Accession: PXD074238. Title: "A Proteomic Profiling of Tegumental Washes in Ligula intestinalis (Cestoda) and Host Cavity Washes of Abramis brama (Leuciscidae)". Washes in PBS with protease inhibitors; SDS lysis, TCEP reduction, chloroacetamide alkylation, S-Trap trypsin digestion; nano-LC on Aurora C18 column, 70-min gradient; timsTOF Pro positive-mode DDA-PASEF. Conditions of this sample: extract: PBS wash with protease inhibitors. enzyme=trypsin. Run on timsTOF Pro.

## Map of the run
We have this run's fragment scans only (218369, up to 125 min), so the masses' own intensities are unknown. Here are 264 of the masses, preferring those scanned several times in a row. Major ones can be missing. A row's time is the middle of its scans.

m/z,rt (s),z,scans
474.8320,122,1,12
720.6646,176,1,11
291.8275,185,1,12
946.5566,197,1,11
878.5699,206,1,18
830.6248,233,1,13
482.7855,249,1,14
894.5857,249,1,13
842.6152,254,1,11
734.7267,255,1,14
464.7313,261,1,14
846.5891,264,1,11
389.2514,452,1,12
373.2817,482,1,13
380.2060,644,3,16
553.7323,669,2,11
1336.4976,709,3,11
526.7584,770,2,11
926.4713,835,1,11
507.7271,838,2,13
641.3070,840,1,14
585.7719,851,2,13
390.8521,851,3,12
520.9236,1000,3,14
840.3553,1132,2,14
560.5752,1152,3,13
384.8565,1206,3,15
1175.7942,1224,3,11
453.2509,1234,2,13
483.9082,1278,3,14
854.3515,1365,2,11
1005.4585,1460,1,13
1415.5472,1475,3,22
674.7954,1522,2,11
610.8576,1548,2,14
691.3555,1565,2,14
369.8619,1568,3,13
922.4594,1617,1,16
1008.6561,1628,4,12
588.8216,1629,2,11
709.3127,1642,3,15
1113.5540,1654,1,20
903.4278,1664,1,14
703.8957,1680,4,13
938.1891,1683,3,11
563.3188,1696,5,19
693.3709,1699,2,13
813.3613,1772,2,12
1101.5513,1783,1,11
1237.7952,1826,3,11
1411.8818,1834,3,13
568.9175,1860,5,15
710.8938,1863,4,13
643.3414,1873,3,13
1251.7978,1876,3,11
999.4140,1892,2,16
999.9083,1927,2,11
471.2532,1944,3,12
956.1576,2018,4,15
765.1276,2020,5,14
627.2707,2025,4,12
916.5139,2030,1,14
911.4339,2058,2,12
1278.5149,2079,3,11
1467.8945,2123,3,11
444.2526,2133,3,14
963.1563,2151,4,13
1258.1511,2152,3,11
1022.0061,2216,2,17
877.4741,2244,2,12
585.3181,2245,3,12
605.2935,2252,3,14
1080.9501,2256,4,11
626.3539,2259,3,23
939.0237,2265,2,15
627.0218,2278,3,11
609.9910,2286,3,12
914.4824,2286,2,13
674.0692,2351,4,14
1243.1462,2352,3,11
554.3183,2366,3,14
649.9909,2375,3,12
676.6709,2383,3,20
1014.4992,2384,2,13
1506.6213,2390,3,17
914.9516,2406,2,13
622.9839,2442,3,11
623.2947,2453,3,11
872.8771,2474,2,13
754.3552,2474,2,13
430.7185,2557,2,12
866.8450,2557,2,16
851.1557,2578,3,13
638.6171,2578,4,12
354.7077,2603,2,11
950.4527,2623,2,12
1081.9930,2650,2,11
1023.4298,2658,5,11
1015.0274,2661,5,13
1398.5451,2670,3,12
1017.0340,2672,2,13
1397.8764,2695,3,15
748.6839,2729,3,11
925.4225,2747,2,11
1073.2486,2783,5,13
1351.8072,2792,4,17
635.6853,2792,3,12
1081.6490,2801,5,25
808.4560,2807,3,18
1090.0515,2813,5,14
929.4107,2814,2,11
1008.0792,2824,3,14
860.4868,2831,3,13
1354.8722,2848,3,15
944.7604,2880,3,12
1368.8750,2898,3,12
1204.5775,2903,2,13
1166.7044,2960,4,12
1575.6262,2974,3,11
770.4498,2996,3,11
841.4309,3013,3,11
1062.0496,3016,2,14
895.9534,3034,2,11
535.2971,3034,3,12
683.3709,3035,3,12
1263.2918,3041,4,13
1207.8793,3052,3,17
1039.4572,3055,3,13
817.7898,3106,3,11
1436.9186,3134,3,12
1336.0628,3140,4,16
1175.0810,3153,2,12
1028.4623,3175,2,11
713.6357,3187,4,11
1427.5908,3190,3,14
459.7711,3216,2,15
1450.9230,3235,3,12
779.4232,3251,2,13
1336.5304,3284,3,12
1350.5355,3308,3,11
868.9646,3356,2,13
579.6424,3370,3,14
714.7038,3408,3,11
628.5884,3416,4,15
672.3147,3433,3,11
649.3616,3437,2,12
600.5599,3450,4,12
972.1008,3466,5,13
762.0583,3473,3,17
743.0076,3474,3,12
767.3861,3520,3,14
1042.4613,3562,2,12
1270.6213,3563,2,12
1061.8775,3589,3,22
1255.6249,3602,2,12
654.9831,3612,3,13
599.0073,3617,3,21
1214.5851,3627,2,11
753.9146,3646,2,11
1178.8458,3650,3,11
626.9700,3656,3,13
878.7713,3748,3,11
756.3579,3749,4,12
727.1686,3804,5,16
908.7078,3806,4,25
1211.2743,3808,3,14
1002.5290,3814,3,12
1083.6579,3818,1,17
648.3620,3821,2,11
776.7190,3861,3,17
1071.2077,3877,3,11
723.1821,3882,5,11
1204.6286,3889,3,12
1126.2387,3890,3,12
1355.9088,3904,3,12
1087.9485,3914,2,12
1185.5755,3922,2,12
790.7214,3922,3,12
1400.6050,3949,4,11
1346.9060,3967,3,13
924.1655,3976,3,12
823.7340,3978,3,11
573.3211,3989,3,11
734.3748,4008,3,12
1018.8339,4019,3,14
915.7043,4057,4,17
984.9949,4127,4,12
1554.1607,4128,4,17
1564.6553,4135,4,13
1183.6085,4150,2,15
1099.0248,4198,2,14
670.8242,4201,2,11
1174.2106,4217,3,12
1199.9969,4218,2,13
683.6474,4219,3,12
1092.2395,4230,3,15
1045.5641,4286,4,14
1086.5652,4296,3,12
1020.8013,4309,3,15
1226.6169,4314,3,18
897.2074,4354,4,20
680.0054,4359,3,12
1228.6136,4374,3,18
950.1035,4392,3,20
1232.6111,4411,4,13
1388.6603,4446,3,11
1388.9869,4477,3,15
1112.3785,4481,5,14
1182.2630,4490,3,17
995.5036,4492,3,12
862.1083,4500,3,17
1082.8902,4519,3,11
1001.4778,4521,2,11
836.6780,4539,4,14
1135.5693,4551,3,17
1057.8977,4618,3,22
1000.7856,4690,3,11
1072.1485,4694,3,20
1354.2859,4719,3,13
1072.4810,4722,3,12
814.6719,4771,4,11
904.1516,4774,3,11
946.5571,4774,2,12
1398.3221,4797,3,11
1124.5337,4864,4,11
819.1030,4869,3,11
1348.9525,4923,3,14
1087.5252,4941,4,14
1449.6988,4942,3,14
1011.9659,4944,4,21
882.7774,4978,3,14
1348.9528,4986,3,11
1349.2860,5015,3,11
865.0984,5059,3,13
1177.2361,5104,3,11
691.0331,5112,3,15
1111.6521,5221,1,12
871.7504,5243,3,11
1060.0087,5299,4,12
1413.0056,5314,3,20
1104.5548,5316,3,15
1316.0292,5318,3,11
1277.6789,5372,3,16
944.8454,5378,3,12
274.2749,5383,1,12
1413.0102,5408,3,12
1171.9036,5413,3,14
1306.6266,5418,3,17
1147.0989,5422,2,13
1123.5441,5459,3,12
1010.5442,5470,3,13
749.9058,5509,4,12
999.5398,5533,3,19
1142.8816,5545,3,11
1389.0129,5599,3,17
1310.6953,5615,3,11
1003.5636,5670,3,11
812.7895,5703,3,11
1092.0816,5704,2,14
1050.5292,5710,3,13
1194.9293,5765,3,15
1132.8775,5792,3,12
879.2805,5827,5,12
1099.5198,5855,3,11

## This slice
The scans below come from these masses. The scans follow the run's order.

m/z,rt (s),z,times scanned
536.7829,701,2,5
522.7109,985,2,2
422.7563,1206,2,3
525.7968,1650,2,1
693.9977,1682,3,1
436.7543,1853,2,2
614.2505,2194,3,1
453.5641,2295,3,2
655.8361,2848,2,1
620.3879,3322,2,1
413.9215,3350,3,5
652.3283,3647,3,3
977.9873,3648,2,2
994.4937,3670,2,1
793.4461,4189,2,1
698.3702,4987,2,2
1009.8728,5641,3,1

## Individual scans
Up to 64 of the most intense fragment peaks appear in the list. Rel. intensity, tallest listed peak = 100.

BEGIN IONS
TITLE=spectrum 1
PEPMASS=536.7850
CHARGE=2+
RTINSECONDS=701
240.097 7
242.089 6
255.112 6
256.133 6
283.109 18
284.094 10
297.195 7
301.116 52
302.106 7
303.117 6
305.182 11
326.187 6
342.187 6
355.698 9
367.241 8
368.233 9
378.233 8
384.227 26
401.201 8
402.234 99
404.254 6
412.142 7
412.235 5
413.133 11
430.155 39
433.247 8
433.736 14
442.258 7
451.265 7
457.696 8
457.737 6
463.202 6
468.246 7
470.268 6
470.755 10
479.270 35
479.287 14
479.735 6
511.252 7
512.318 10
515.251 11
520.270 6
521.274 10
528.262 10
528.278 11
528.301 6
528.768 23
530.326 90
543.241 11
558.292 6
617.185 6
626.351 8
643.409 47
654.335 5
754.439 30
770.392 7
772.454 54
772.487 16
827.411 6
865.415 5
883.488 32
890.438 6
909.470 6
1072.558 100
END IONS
Best candidate: N[+0.9840]GQEIKPSAK [confident]
Matched peaks:
| m/z | ion |
|---|---|
| 305.182 | y3+ |
| 402.234 | y4+ |
| 530.326 | y5+ |
| 643.409 | y6+ |
| 772.454 | y7+ |
| 479.270 | y9++ |
| 301.116 | b3+ |
| 430.155 | b4+ |
| 543.241 | b5+ |
| 384.227 | y4-H2O+ |
| 512.318 | y5-H2O+ |
| 754.439 | y7-H2O+ |
| 883.488 | y8-NH3+ |
| 470.268 | y9-H2O++ |
| 470.755 | y9-NH3++ |
| 412.142 | b4-H2O+ |
| 413.133 | b4-NH3+ |
| 528.278 | parent-NH3++ |
| 1072.558 | parent+ |

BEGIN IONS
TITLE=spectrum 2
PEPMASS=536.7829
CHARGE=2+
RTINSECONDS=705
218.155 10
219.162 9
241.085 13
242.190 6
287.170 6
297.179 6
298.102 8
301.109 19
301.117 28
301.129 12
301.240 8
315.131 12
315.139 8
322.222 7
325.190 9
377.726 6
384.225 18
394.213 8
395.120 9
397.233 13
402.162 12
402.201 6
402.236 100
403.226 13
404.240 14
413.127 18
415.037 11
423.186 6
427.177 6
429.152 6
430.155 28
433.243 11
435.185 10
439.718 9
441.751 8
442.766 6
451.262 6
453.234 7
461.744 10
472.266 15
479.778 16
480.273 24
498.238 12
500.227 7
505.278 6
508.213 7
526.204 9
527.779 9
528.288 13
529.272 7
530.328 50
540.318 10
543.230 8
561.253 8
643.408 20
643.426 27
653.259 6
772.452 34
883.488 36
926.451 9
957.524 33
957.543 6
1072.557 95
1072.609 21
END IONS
The same precursor as scan 1 and at about the same time. Shared peaks include that scan's b3+, b4+, b5+, y4+, y5+, y6+ and y7+.
Best candidate: N[+0.9840]GQEIKPSAK [fairly confident]
Matched peaks:
| m/z | ion |
|---|---|
| 402.236 | y4+ |
| 530.328 | y5+ |
| 643.408 | y6+ |
| 772.452 | y7+ |
| 957.543 | y9+ |
| 301.117 | b3+ |
| 430.155 | b4+ |
| 543.230 | b5+ |
| 926.451 | b9+ |
| 287.170 | y3-H2O+ |
| 384.225 | y4-H2O+ |
| 377.726 | y7-H2O++ |
| 883.488 | y8-NH3+ |
| 441.751 | y8-H2O++ |
| 413.127 | b4-NH3+ |
| 526.204 | b5-NH3+ |
| 402.162 | a4+ |
| 527.779 | parent-H2O++ |
| 1072.557 | parent+ |
| 315.131 | int GQE |

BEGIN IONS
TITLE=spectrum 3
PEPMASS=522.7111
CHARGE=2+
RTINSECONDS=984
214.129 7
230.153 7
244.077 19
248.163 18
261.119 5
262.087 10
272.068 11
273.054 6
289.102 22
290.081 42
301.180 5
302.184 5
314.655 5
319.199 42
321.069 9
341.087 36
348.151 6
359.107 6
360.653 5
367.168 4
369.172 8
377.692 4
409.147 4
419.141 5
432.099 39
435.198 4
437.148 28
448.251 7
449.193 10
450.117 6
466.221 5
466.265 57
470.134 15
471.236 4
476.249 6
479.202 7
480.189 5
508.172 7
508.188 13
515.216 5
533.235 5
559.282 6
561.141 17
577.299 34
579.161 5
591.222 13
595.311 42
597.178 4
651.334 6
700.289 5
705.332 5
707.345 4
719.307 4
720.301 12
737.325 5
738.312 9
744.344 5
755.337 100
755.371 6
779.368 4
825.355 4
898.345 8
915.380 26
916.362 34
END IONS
Best candidate: EC[+57.0215]C[+57.0215]EFATK [confident]
Matched peaks:
| m/z | ion |
|---|---|
| 248.163 | y2+ |
| 319.199 | y3+ |
| 466.265 | y4+ |
| 595.311 | y5+ |
| 755.337 | y6+ |
| 915.380 | y7+ |
| 290.081 | b2+ |
| 450.117 | b3+ |
| 579.161 | b4+ |
| 230.153 | y2-H2O+ |
| 448.251 | y4-H2O+ |
| 577.299 | y5-H2O+ |
| 737.325 | y6-H2O+ |
| 738.312 | y6-NH3+ |
| 369.172 | y6-H2O++ |
| 898.345 | y7-NH3+ |
| 272.068 | b2-H2O+ |
| 432.099 | b3-H2O+ |
| 561.141 | b4-H2O+ |
| 262.087 | a2+ |
| 321.069 | int C[+57.0215]C[+57.0215] |
| 419.141 | int C[+57.0215]EF-H2O |
| 437.148 | int C[+57.0215]EF |
| 508.188 | int C[+57.0215]EFA |
| 597.178 | int C[+57.0215]C[+57.0215]EF |

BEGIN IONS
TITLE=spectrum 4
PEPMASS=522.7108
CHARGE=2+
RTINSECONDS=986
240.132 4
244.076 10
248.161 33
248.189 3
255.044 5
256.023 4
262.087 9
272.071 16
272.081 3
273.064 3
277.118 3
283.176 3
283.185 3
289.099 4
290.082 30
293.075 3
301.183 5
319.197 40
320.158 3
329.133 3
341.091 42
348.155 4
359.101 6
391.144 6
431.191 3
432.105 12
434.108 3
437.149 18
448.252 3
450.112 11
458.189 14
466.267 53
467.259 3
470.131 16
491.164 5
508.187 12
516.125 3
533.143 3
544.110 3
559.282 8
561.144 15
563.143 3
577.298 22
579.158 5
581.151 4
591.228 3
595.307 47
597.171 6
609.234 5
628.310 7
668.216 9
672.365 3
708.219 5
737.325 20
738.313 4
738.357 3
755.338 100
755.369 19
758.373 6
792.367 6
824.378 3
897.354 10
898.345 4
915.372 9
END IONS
The same precursor as scan 3 and at about the same time. Recurring here: that scan's b3+, b4+, y2+, y3+, y4+, y5+, y6+ and y7+.
Best candidate: EC[+57.0215]C[+57.0215]EFATK [confident]
Matched peaks:
| m/z | ion |
|---|---|
| 248.161 | y2+ |
| 319.197 | y3+ |
| 466.267 | y4+ |
| 595.307 | y5+ |
| 755.338 | y6+ |
| 915.372 | y7+ |
| 458.189 | y7++ |
| 290.082 | b2+ |
| 450.112 | b3+ |
| 579.158 | b4+ |
| 301.183 | y3-H2O+ |
| 448.252 | y4-H2O+ |
| 577.298 | y5-H2O+ |
| 737.325 | y6-H2O+ |
| 738.313 | y6-NH3+ |
| 897.354 | y7-H2O+ |
| 898.345 | y7-NH3+ |
| 272.071 | b2-H2O+ |
| 432.105 | b3-H2O+ |
| 561.144 | b4-H2O+ |
| 708.219 | b5-H2O+ |
| 262.087 | a2+ |
| 277.118 | int EF |
| 320.158 | int FAT |
| 348.155 | int EFA |
| 437.149 | int C[+57.0215]EF |
| 508.187 | int C[+57.0215]EFA |

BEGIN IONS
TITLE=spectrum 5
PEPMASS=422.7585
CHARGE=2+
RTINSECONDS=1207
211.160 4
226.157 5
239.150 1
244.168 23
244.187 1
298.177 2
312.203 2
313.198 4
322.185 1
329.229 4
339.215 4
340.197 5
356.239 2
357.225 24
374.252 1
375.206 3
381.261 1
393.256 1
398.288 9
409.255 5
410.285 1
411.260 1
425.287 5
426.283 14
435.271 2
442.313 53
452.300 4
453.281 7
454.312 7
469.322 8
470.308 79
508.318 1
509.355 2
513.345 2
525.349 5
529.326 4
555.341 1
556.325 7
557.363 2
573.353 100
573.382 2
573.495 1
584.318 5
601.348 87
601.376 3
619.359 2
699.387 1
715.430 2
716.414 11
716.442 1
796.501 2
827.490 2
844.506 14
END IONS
Best candidate: RVTIMPK [leaning]
Matched peaks:
| m/z | ion |
|---|---|
| 244.168 | y2+ |
| 375.206 | y3+ |
| 357.225 | b3+ |
| 470.308 | b4+ |
| 601.348 | b5+ |
| 226.157 | y2-H2O+ |
| 239.150 | b2-NH3+ |
| 339.215 | b3-H2O+ |
| 340.197 | b3-NH3+ |
| 452.300 | b4-H2O+ |
| 453.281 | b4-NH3+ |
| 584.318 | b5-NH3+ |
| 329.229 | a3+ |
| 442.313 | a4+ |
| 573.353 | a5+ |
| 844.506 | parent+ |

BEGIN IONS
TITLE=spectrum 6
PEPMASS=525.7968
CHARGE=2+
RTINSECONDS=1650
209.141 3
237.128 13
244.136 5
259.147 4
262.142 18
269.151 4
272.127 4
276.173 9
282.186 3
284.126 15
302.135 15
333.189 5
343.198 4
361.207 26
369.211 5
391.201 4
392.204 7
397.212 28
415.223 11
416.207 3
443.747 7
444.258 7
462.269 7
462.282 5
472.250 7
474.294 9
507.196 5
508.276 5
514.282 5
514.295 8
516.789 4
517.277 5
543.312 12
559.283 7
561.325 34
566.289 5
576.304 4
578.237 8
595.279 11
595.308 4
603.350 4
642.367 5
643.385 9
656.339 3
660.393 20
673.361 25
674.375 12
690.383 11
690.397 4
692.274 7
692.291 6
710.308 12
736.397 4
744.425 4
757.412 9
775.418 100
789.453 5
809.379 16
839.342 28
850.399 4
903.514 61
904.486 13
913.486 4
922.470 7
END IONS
Best candidate: FKDVSLVDK [confident]
Matched peaks:
| m/z | ion |
|---|---|
| 262.142 | y2+ |
| 361.207 | y3+ |
| 474.294 | y4+ |
| 561.325 | y5+ |
| 660.393 | y6+ |
| 775.418 | y7+ |
| 903.514 | y8+ |
| 276.173 | b2+ |
| 391.201 | b3+ |
| 690.383 | b6+ |
| 789.453 | b7+ |
| 904.486 | b8+ |
| 343.198 | y3-H2O+ |
| 543.312 | y5-H2O+ |
| 757.412 | y7-H2O+ |
| 443.747 | y8-NH3++ |
| 259.147 | b2-NH3+ |
| 472.250 | b4-H2O+ |
| 237.128 | b4-NH3++ |
| 559.283 | b5-H2O+ |
| 673.361 | b6-NH3+ |
| 516.789 | parent-H2O++ |
| 517.277 | parent-NH3++ |
| 284.126 | int DVS-H2O |
| 302.135 | int DVS |
| 415.223 | int DVSL |

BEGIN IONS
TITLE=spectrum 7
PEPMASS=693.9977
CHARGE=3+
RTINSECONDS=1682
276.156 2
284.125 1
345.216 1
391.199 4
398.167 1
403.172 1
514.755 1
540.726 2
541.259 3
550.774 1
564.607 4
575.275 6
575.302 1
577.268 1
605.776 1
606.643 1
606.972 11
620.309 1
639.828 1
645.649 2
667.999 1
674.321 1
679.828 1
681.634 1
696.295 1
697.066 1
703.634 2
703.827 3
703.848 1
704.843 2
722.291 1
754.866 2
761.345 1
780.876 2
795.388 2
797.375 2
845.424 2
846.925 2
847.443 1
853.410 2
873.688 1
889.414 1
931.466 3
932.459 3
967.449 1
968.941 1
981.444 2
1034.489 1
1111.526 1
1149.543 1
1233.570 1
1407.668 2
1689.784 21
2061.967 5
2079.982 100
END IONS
Best candidate: FDKPADEKPAEGGEFSVEK [confident]
Matched peaks:
| m/z | ion |
|---|---|
| 276.156 | y2+ |
| 795.388 | y7+ |
| 981.444 | y9+ |
| 1149.543 | y11+ |
| 575.275 | y11++ |
| 703.848 | y13++ |
| 761.345 | y14++ |
| 1689.784 | y16+ |
| 391.199 | b3+ |
| 674.321 | b6+ |
| 931.466 | b8+ |
| 514.755 | b9++ |
| 967.449 | b18++ |
| 1034.489 | y10-H2O+ |
| 541.259 | b10-H2O++ |
| 2079.982 | parent+ |
| 284.125 | int PAD |

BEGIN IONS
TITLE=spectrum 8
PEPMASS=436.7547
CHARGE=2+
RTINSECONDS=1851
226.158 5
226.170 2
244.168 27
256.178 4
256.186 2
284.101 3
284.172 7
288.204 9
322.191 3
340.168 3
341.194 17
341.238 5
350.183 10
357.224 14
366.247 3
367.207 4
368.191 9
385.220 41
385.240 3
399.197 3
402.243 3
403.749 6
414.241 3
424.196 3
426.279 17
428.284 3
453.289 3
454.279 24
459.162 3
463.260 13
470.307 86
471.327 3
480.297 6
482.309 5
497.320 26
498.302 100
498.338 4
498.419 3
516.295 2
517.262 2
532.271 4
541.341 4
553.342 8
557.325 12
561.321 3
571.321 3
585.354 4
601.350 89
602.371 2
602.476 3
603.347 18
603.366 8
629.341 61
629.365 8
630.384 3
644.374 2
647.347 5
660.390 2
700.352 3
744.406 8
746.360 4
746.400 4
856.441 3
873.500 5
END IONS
Best candidate: [+27.9949]-RVTIMPK [leaning]
Matched peaks:
| m/z | ion |
|---|---|
| 244.168 | y2+ |
| 284.172 | b2+ |
| 385.220 | b3+ |
| 498.302 | b4+ |
| 629.341 | b5+ |
| 571.321 | y5-H2O+ |
| 367.207 | b3-H2O+ |
| 368.191 | b3-NH3+ |
| 480.297 | b4-H2O+ |
| 256.178 | a2+ |
| 357.224 | a3+ |
| 470.307 | a4+ |
| 601.350 | a5+ |

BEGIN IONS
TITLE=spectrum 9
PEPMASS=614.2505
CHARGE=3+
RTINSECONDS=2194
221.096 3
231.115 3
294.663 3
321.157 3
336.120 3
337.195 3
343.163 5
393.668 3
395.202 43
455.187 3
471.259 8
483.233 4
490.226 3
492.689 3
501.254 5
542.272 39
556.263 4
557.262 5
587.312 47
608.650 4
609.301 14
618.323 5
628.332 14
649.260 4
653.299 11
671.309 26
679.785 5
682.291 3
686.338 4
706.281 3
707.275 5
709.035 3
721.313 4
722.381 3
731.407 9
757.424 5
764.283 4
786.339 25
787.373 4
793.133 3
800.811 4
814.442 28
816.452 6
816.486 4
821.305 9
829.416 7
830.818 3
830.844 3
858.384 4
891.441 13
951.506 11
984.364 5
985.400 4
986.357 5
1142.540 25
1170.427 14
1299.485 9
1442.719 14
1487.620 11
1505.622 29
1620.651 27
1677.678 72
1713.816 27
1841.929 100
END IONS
Best candidate: YGDFRDDDADEFGYR [confident]
Matched peaks:
| m/z | ion |
|---|---|
| 395.202 | y3+ |
| 542.272 | y4+ |
| 671.309 | y5+ |
| 786.339 | y6+ |
| 393.668 | y6++ |
| 679.785 | y11++ |
| 1505.622 | y12+ |
| 1620.651 | y13+ |
| 1677.678 | y14+ |
| 221.096 | b2+ |
| 336.120 | b3+ |
| 984.364 | b8+ |
| 492.689 | b8++ |
| 1170.427 | b10+ |
| 1299.485 | b11+ |
| 321.157 | y2-NH3+ |
| 653.299 | y5-H2O+ |
| 1487.620 | y12-H2O+ |
| 830.818 | y14-NH3++ |

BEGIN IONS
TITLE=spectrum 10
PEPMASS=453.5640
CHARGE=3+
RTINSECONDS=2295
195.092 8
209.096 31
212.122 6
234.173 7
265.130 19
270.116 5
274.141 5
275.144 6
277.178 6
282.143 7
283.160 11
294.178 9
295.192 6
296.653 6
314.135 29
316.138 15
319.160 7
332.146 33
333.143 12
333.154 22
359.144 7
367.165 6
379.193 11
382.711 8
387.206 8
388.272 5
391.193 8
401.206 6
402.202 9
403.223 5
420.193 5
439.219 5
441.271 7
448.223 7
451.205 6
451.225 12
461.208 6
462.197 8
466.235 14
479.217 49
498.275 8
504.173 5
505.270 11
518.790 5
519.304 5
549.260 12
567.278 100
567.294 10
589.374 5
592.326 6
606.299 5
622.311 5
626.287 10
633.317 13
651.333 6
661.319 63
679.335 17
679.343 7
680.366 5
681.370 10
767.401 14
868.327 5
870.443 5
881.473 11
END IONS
Best candidate: GHHFLSITGDKF [confident]
Matched peaks:
| m/z | ion |
|---|---|
| 294.178 | y2+ |
| 466.235 | y4+ |
| 567.278 | y5+ |
| 680.366 | y6+ |
| 767.401 | y7+ |
| 651.333 | y11++ |
| 332.146 | b3+ |
| 479.217 | b4+ |
| 296.653 | b5++ |
| 679.335 | b6+ |
| 391.193 | y3-H2O+ |
| 448.223 | y4-H2O+ |
| 549.260 | y5-H2O+ |
| 505.270 | y9-H2O++ |
| 314.135 | b3-H2O+ |
| 461.208 | b4-H2O+ |
| 661.319 | b6-H2O+ |
| 451.225 | a4+ |
| 402.202 | int TGDK |

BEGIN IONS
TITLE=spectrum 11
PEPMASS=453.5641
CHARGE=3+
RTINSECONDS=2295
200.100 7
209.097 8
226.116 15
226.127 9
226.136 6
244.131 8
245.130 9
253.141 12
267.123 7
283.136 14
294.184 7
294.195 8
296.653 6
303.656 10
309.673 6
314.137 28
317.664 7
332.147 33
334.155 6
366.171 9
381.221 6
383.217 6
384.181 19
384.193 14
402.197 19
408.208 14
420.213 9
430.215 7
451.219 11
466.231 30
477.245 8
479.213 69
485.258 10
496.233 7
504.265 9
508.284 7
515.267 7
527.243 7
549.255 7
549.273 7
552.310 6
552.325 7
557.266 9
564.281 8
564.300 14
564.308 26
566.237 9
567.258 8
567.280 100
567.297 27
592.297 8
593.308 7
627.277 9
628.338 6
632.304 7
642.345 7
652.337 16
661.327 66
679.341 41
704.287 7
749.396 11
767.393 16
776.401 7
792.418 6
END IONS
The same precursor as scan 10 and at about the same time. Recurring here: scan 10's b3+, b4+, b5++, b6+, y2+, y4+, y5+ and y7+.
Best candidate: GHHFLSITGDKF [confident]
Matched peaks:
| m/z | ion |
|---|---|
| 294.184 | y2+ |
| 466.231 | y4+ |
| 567.280 | y5+ |
| 767.393 | y7+ |
| 384.193 | y7++ |
| 332.147 | b3+ |
| 479.213 | b4+ |
| 592.297 | b5+ |
| 296.653 | b5++ |
| 679.341 | b6+ |
| 792.418 | b7+ |
| 549.273 | y5-H2O+ |
| 749.396 | y7-H2O+ |
| 314.137 | b3-H2O+ |
| 661.327 | b6-H2O+ |
| 451.219 | a4+ |
| 564.308 | a5+ |
| 244.131 | int DK |
| 402.197 | int TGDK |

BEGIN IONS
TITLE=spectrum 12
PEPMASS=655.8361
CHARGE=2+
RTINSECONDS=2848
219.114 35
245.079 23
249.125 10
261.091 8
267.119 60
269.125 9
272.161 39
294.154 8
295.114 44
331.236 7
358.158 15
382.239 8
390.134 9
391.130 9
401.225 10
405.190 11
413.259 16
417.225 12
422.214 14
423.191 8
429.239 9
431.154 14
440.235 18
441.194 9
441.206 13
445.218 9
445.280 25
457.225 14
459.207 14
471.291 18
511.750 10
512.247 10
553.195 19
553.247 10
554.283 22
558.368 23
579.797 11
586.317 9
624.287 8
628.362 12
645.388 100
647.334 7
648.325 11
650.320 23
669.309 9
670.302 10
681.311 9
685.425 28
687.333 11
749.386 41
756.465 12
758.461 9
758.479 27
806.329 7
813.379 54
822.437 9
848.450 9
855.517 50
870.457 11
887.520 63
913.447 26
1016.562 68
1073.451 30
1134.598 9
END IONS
Best candidate: YMEEISLNIAK [confident]
Matched peaks:
| m/z | ion |
|---|---|
| 331.236 | y3+ |
| 445.280 | y4+ |
| 558.368 | y5+ |
| 645.388 | y6+ |
| 758.479 | y7+ |
| 887.520 | y8+ |
| 1016.562 | y9+ |
| 295.114 | b2+ |
| 553.195 | b4+ |
| 628.362 | y6-NH3+ |
| 267.119 | a2+ |
| 647.334 | parent-NH3++ |
| 390.134 | int MEE |
| 459.207 | int EEIS |

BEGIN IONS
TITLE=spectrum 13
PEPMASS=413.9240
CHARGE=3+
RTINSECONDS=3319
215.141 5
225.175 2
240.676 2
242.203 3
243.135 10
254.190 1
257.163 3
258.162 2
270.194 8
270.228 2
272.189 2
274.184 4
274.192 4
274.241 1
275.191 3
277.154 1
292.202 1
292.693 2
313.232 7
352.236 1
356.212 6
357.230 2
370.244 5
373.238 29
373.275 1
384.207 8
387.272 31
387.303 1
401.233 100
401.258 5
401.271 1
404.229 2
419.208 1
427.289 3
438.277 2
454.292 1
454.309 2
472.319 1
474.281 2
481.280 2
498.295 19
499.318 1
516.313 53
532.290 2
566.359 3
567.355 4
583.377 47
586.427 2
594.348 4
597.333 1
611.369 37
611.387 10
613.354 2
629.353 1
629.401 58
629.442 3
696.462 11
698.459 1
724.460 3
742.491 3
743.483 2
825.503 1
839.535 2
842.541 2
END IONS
Best candidate: RIMPLIIEVR [fairly confident] / RIMPLIEIVR [doubtful]
Matched peaks for the first candidate:
| m/z | ion |
|---|---|
| 274.184 | y2+ |
| 516.313 | y4+ |
| 629.401 | y5+ |
| 742.491 | y6+ |
| 839.535 | y7+ |
| 270.194 | b2+ |
| 401.233 | b3+ |
| 498.295 | b4+ |
| 611.369 | b5+ |
| 724.460 | b6+ |
| 257.163 | y2-NH3+ |
| 611.387 | y5-H2O+ |
| 384.207 | b3-NH3+ |
| 594.348 | b5-NH3+ |
| 373.238 | a3+ |
| 583.377 | a5+ |
| 696.462 | a6+ |
| 215.141 | int IE-CO |
| 243.135 | int IE |
| 566.359 | int PLIIE |

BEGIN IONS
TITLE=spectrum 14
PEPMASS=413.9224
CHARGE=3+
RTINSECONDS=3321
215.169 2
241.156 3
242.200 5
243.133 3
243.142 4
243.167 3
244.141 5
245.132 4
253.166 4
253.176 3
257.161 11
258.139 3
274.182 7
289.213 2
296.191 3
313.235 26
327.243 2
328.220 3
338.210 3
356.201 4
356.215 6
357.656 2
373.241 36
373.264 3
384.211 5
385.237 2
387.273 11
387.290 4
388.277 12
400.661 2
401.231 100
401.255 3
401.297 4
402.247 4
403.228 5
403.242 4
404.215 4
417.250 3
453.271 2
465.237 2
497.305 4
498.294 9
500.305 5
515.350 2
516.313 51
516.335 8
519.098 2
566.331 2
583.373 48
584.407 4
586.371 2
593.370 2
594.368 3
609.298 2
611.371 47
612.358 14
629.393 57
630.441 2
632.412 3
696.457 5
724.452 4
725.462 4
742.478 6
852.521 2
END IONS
The same precursor as scan 13 and at about the same time. Recurring here: scan 13's b3+, b5+, b6+, y2+, y4+, y5+ and y6+.
Best candidate: RIMPLIIEVR [confident]
Matched peaks:
| m/z | ion |
|---|---|
| 274.182 | y2+ |
| 403.228 | y3+ |
| 516.313 | y4+ |
| 629.393 | y5+ |
| 742.478 | y6+ |
| 401.231 | b3+ |
| 611.371 | b5+ |
| 724.452 | b6+ |
| 257.161 | y2-NH3+ |
| 498.294 | y4-H2O+ |
| 612.358 | y5-NH3+ |
| 725.462 | y6-NH3+ |
| 253.166 | b2-NH3+ |
| 384.211 | b3-NH3+ |
| 242.200 | a2+ |
| 373.241 | a3+ |
| 583.373 | a5+ |
| 696.457 | a6+ |
| 243.133 | int IE |
| 245.132 | int IM |
| 356.215 | int IIE |

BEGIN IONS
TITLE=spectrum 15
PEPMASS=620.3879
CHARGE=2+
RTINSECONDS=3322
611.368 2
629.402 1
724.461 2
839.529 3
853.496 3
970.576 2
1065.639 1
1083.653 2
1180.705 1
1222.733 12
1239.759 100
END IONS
Same neutral mass as scan 13, at another charge and at about the same time. The peaks in common include that scan's b5+, b6+, y5+ and y7+.
Best candidate: RIMPLIIEVR [fairly confident]
Matched peaks:
| m/z | ion |
|---|---|
| 629.402 | y5+ |
| 839.529 | y7+ |
| 970.576 | y8+ |
| 1083.653 | y9+ |
| 611.368 | b5+ |
| 724.461 | b6+ |
| 1065.639 | b9+ |
| 1239.759 | parent+ |

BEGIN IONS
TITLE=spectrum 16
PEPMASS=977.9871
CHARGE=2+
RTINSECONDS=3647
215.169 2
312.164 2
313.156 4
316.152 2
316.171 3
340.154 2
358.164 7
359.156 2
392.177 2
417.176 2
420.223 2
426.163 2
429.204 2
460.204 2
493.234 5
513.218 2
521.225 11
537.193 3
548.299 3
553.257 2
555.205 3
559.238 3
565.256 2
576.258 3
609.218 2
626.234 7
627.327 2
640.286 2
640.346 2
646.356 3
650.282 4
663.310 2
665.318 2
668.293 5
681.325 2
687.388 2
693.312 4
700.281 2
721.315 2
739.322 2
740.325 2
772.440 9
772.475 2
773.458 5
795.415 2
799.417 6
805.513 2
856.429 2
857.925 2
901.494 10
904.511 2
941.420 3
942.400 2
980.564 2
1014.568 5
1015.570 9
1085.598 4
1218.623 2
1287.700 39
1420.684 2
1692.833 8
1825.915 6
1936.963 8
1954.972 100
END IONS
Best candidate: ELDYFAMALEKPQRPF [confident]
Matched peaks:
| m/z | ion |
|---|---|
| 772.440 | y6+ |
| 901.494 | y7+ |
| 1014.568 | y8+ |
| 1085.598 | y9+ |
| 1287.700 | y11+ |
| 799.417 | y13++ |
| 1825.915 | y15+ |
| 358.164 | b3+ |
| 521.225 | b4+ |
| 668.293 | b5+ |
| 739.322 | b6+ |
| 941.420 | b8+ |
| 1692.833 | b14+ |
| 627.327 | y5-NH3+ |
| 340.154 | b3-H2O+ |
| 650.282 | b5-H2O+ |
| 721.315 | b6-H2O+ |
| 1954.972 | parent+ |
| 316.171 | int MAL |
| 426.163 | int DYF |
| 513.218 | int YFAM |

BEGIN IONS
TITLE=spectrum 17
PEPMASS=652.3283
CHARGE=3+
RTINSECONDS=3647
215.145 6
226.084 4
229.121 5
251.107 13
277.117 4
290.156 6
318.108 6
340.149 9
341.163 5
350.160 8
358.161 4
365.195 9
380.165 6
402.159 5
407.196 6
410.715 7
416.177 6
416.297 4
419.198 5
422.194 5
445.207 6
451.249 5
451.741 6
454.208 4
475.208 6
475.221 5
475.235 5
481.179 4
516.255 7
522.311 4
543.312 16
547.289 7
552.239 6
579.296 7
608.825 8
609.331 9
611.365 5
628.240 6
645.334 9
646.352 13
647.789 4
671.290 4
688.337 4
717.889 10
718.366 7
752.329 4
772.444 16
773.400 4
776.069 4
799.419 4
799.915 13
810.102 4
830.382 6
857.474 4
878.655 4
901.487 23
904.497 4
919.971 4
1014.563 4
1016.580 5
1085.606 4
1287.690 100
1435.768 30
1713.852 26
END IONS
The same neutral mass as scan 16, in a different charge state and at about the same time. Recurring here: that scan's b3+, y6+, y7+, y8+, y9+, y11+ and y13++.
Best candidate: ELDYFAMALEKPQRPF [confident]
Matched peaks:
| m/z | ion |
|---|---|
| 547.289 | y4+ |
| 772.444 | y6+ |
| 901.487 | y7+ |
| 451.249 | y7++ |
| 1014.563 | y8+ |
| 1085.606 | y9+ |
| 543.312 | y9++ |
| 608.825 | y10++ |
| 1287.690 | y11+ |
| 717.889 | y12++ |
| 799.419 | y13++ |
| 358.161 | b3+ |
| 340.149 | b3-H2O+ |
| 609.331 | y10++ isotope |

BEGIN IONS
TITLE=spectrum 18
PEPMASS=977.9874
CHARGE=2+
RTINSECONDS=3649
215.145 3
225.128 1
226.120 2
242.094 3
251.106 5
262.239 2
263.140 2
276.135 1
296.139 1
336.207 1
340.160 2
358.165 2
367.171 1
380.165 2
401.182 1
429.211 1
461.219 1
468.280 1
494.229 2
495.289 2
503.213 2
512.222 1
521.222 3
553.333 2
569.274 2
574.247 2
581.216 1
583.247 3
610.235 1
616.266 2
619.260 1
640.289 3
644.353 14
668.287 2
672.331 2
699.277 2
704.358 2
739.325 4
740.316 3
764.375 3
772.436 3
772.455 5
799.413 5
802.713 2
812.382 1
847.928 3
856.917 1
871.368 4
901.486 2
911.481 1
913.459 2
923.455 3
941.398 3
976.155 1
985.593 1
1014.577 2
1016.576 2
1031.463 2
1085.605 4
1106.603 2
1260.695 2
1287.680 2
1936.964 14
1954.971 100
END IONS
Same precursor as scan 16 and at about the same time. Shared peaks include that scan's b6+, b8+, y6+, y7+, y8+, y9+, y11+ and y13++.
Best candidate: ELDYFAMALEKPQRPF [confident]
Matched peaks:
| m/z | ion |
|---|---|
| 263.140 | y2+ |
| 644.353 | y5+ |
| 772.455 | y6+ |
| 901.486 | y7+ |
| 1014.577 | y8+ |
| 1085.605 | y9+ |
| 1287.680 | y11+ |
| 799.413 | y13++ |
| 856.917 | y14++ |
| 913.459 | y15++ |
| 358.165 | b3+ |
| 521.222 | b4+ |
| 668.287 | b5+ |
| 739.325 | b6+ |
| 941.398 | b8+ |
| 847.928 | y14-H2O++ |
| 225.128 | b2-H2O+ |
| 503.213 | b4-H2O+ |
| 1954.971 | parent+ |
| 468.280 | int LEKP |

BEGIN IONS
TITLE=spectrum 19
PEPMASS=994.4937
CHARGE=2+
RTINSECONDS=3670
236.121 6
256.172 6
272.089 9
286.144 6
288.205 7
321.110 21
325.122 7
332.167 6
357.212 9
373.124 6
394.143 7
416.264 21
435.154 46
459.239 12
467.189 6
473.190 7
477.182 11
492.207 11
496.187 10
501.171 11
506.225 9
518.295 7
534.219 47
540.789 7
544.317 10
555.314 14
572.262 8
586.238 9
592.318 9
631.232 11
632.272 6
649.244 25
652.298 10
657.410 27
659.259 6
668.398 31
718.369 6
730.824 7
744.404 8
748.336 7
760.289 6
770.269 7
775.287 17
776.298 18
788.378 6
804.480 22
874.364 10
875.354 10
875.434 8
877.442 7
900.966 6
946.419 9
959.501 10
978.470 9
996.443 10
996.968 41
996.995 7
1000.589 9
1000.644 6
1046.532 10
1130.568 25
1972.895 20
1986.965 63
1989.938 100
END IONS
Best candidate: [+42.0106]-MESQQEVNPVFLQQLR [fairly confident]
Matched peaks:
| m/z | ion |
|---|---|
| 288.205 | y2+ |
| 416.264 | y3+ |
| 544.317 | y4+ |
| 657.410 | y5+ |
| 804.480 | y6+ |
| 1000.589 | y8+ |
| 775.287 | b6+ |
| 874.364 | b7+ |
| 501.171 | b4-NH3+ |

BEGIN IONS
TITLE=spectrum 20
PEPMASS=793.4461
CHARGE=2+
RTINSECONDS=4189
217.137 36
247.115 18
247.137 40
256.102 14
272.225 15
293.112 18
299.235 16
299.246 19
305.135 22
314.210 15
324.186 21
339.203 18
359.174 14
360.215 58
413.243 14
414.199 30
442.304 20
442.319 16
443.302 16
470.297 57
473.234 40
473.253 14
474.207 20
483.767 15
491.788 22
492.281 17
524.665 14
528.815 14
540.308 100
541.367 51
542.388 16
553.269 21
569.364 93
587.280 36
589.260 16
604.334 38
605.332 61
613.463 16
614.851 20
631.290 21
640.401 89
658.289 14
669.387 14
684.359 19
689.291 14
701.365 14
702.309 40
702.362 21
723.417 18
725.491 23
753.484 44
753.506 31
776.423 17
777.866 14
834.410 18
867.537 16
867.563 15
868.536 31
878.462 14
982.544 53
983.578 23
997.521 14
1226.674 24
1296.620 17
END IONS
Best candidate: KVEIVAINDPFIDL [confident]
Matched peaks:
| m/z | ion |
|---|---|
| 360.215 | y3+ |
| 604.334 | y5+ |
| 470.297 | b4+ |
| 569.364 | b5+ |
| 640.401 | b6+ |
| 753.484 | b7+ |
| 867.537 | b8+ |
| 982.544 | b9+ |
| 491.788 | b9++ |
| 540.308 | b10++ |
| 1226.674 | b11+ |
| 339.203 | b3-H2O+ |
| 605.332 | b11-NH3++ |
| 442.304 | a4+ |
| 541.367 | a5+ |
| 725.491 | a7+ |
| 414.199 | int AIND |

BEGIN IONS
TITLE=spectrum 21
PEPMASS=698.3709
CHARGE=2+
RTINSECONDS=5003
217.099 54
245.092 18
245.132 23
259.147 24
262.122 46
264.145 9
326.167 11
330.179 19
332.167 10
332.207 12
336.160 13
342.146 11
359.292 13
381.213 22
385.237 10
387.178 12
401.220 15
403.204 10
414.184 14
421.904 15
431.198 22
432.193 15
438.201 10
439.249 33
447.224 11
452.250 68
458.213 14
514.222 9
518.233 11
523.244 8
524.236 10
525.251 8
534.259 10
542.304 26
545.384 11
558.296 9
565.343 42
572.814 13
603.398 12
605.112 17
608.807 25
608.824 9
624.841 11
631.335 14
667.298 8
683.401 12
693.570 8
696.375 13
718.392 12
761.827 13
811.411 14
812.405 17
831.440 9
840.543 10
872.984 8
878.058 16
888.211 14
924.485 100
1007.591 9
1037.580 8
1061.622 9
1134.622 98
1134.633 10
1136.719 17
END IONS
Best candidate: FNPILDMLASFK [confident]
Matched peaks:
| m/z | ion |
|---|---|
| 381.213 | y3+ |
| 452.250 | y4+ |
| 565.343 | y5+ |
| 696.375 | y6+ |
| 811.411 | y7+ |
| 924.485 | y8+ |
| 1037.580 | y9+ |
| 1134.622 | y10+ |
| 624.841 | y11++ |
| 262.122 | b2+ |
| 245.092 | b2-NH3+ |
| 342.146 | b3-NH3+ |
| 403.204 | int MLAS |
| 431.198 | int DMLA |

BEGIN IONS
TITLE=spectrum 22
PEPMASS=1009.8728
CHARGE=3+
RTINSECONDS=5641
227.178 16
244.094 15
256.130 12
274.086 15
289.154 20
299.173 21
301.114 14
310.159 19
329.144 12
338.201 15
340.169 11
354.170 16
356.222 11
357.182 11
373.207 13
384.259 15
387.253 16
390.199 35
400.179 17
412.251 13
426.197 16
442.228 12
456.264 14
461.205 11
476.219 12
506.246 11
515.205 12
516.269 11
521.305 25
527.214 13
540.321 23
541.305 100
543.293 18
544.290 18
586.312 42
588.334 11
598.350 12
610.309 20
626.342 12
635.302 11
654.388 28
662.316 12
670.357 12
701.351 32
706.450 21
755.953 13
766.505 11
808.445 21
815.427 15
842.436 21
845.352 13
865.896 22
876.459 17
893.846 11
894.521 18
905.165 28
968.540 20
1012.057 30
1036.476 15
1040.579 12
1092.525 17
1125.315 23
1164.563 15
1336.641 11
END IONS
Best candidate: QGIIMPGTGLILLEAQAATGFMIDPVENK [fairly confident]
Matched peaks:
| m/z | ion |
|---|---|
| 390.199 | y3+ |
| 586.312 | y5+ |
| 701.351 | y6+ |
| 1092.525 | y9+ |
| 299.173 | b3+ |
| 412.251 | b4+ |
| 543.293 | b5+ |
| 968.540 | b10+ |
| 384.259 | a4+ |

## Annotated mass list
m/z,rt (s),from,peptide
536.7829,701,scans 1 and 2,N[+0.9840]GQEIKPSAK
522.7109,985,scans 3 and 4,EC[+57.0215]C[+57.0215]EFATK
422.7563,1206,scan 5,RVTIMPK (uncertain)
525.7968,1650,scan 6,FKDVSLVDK
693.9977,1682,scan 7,FDKPADEKPAEGGEFSVEK
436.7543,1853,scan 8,[+27.9949]-RVTIMPK (uncertain)
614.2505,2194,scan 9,YGDFRDDDADEFGYR
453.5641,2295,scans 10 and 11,GHHFLSITGDKF
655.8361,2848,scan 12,YMEEISLNIAK
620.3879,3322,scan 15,RIMPLIIEVR
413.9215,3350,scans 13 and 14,RIMPLIIEVR
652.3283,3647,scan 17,ELDYFAMALEKPQRPF
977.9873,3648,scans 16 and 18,ELDYFAMALEKPQRPF
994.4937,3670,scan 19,[+42.0106]-MESQQEVNPVFLQQLR
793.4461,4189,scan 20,KVEIVAINDPFIDL
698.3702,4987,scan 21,FNPILDMLASFK
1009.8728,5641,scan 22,QGIIMPGTGLILLEAQAATGFMIDPVENK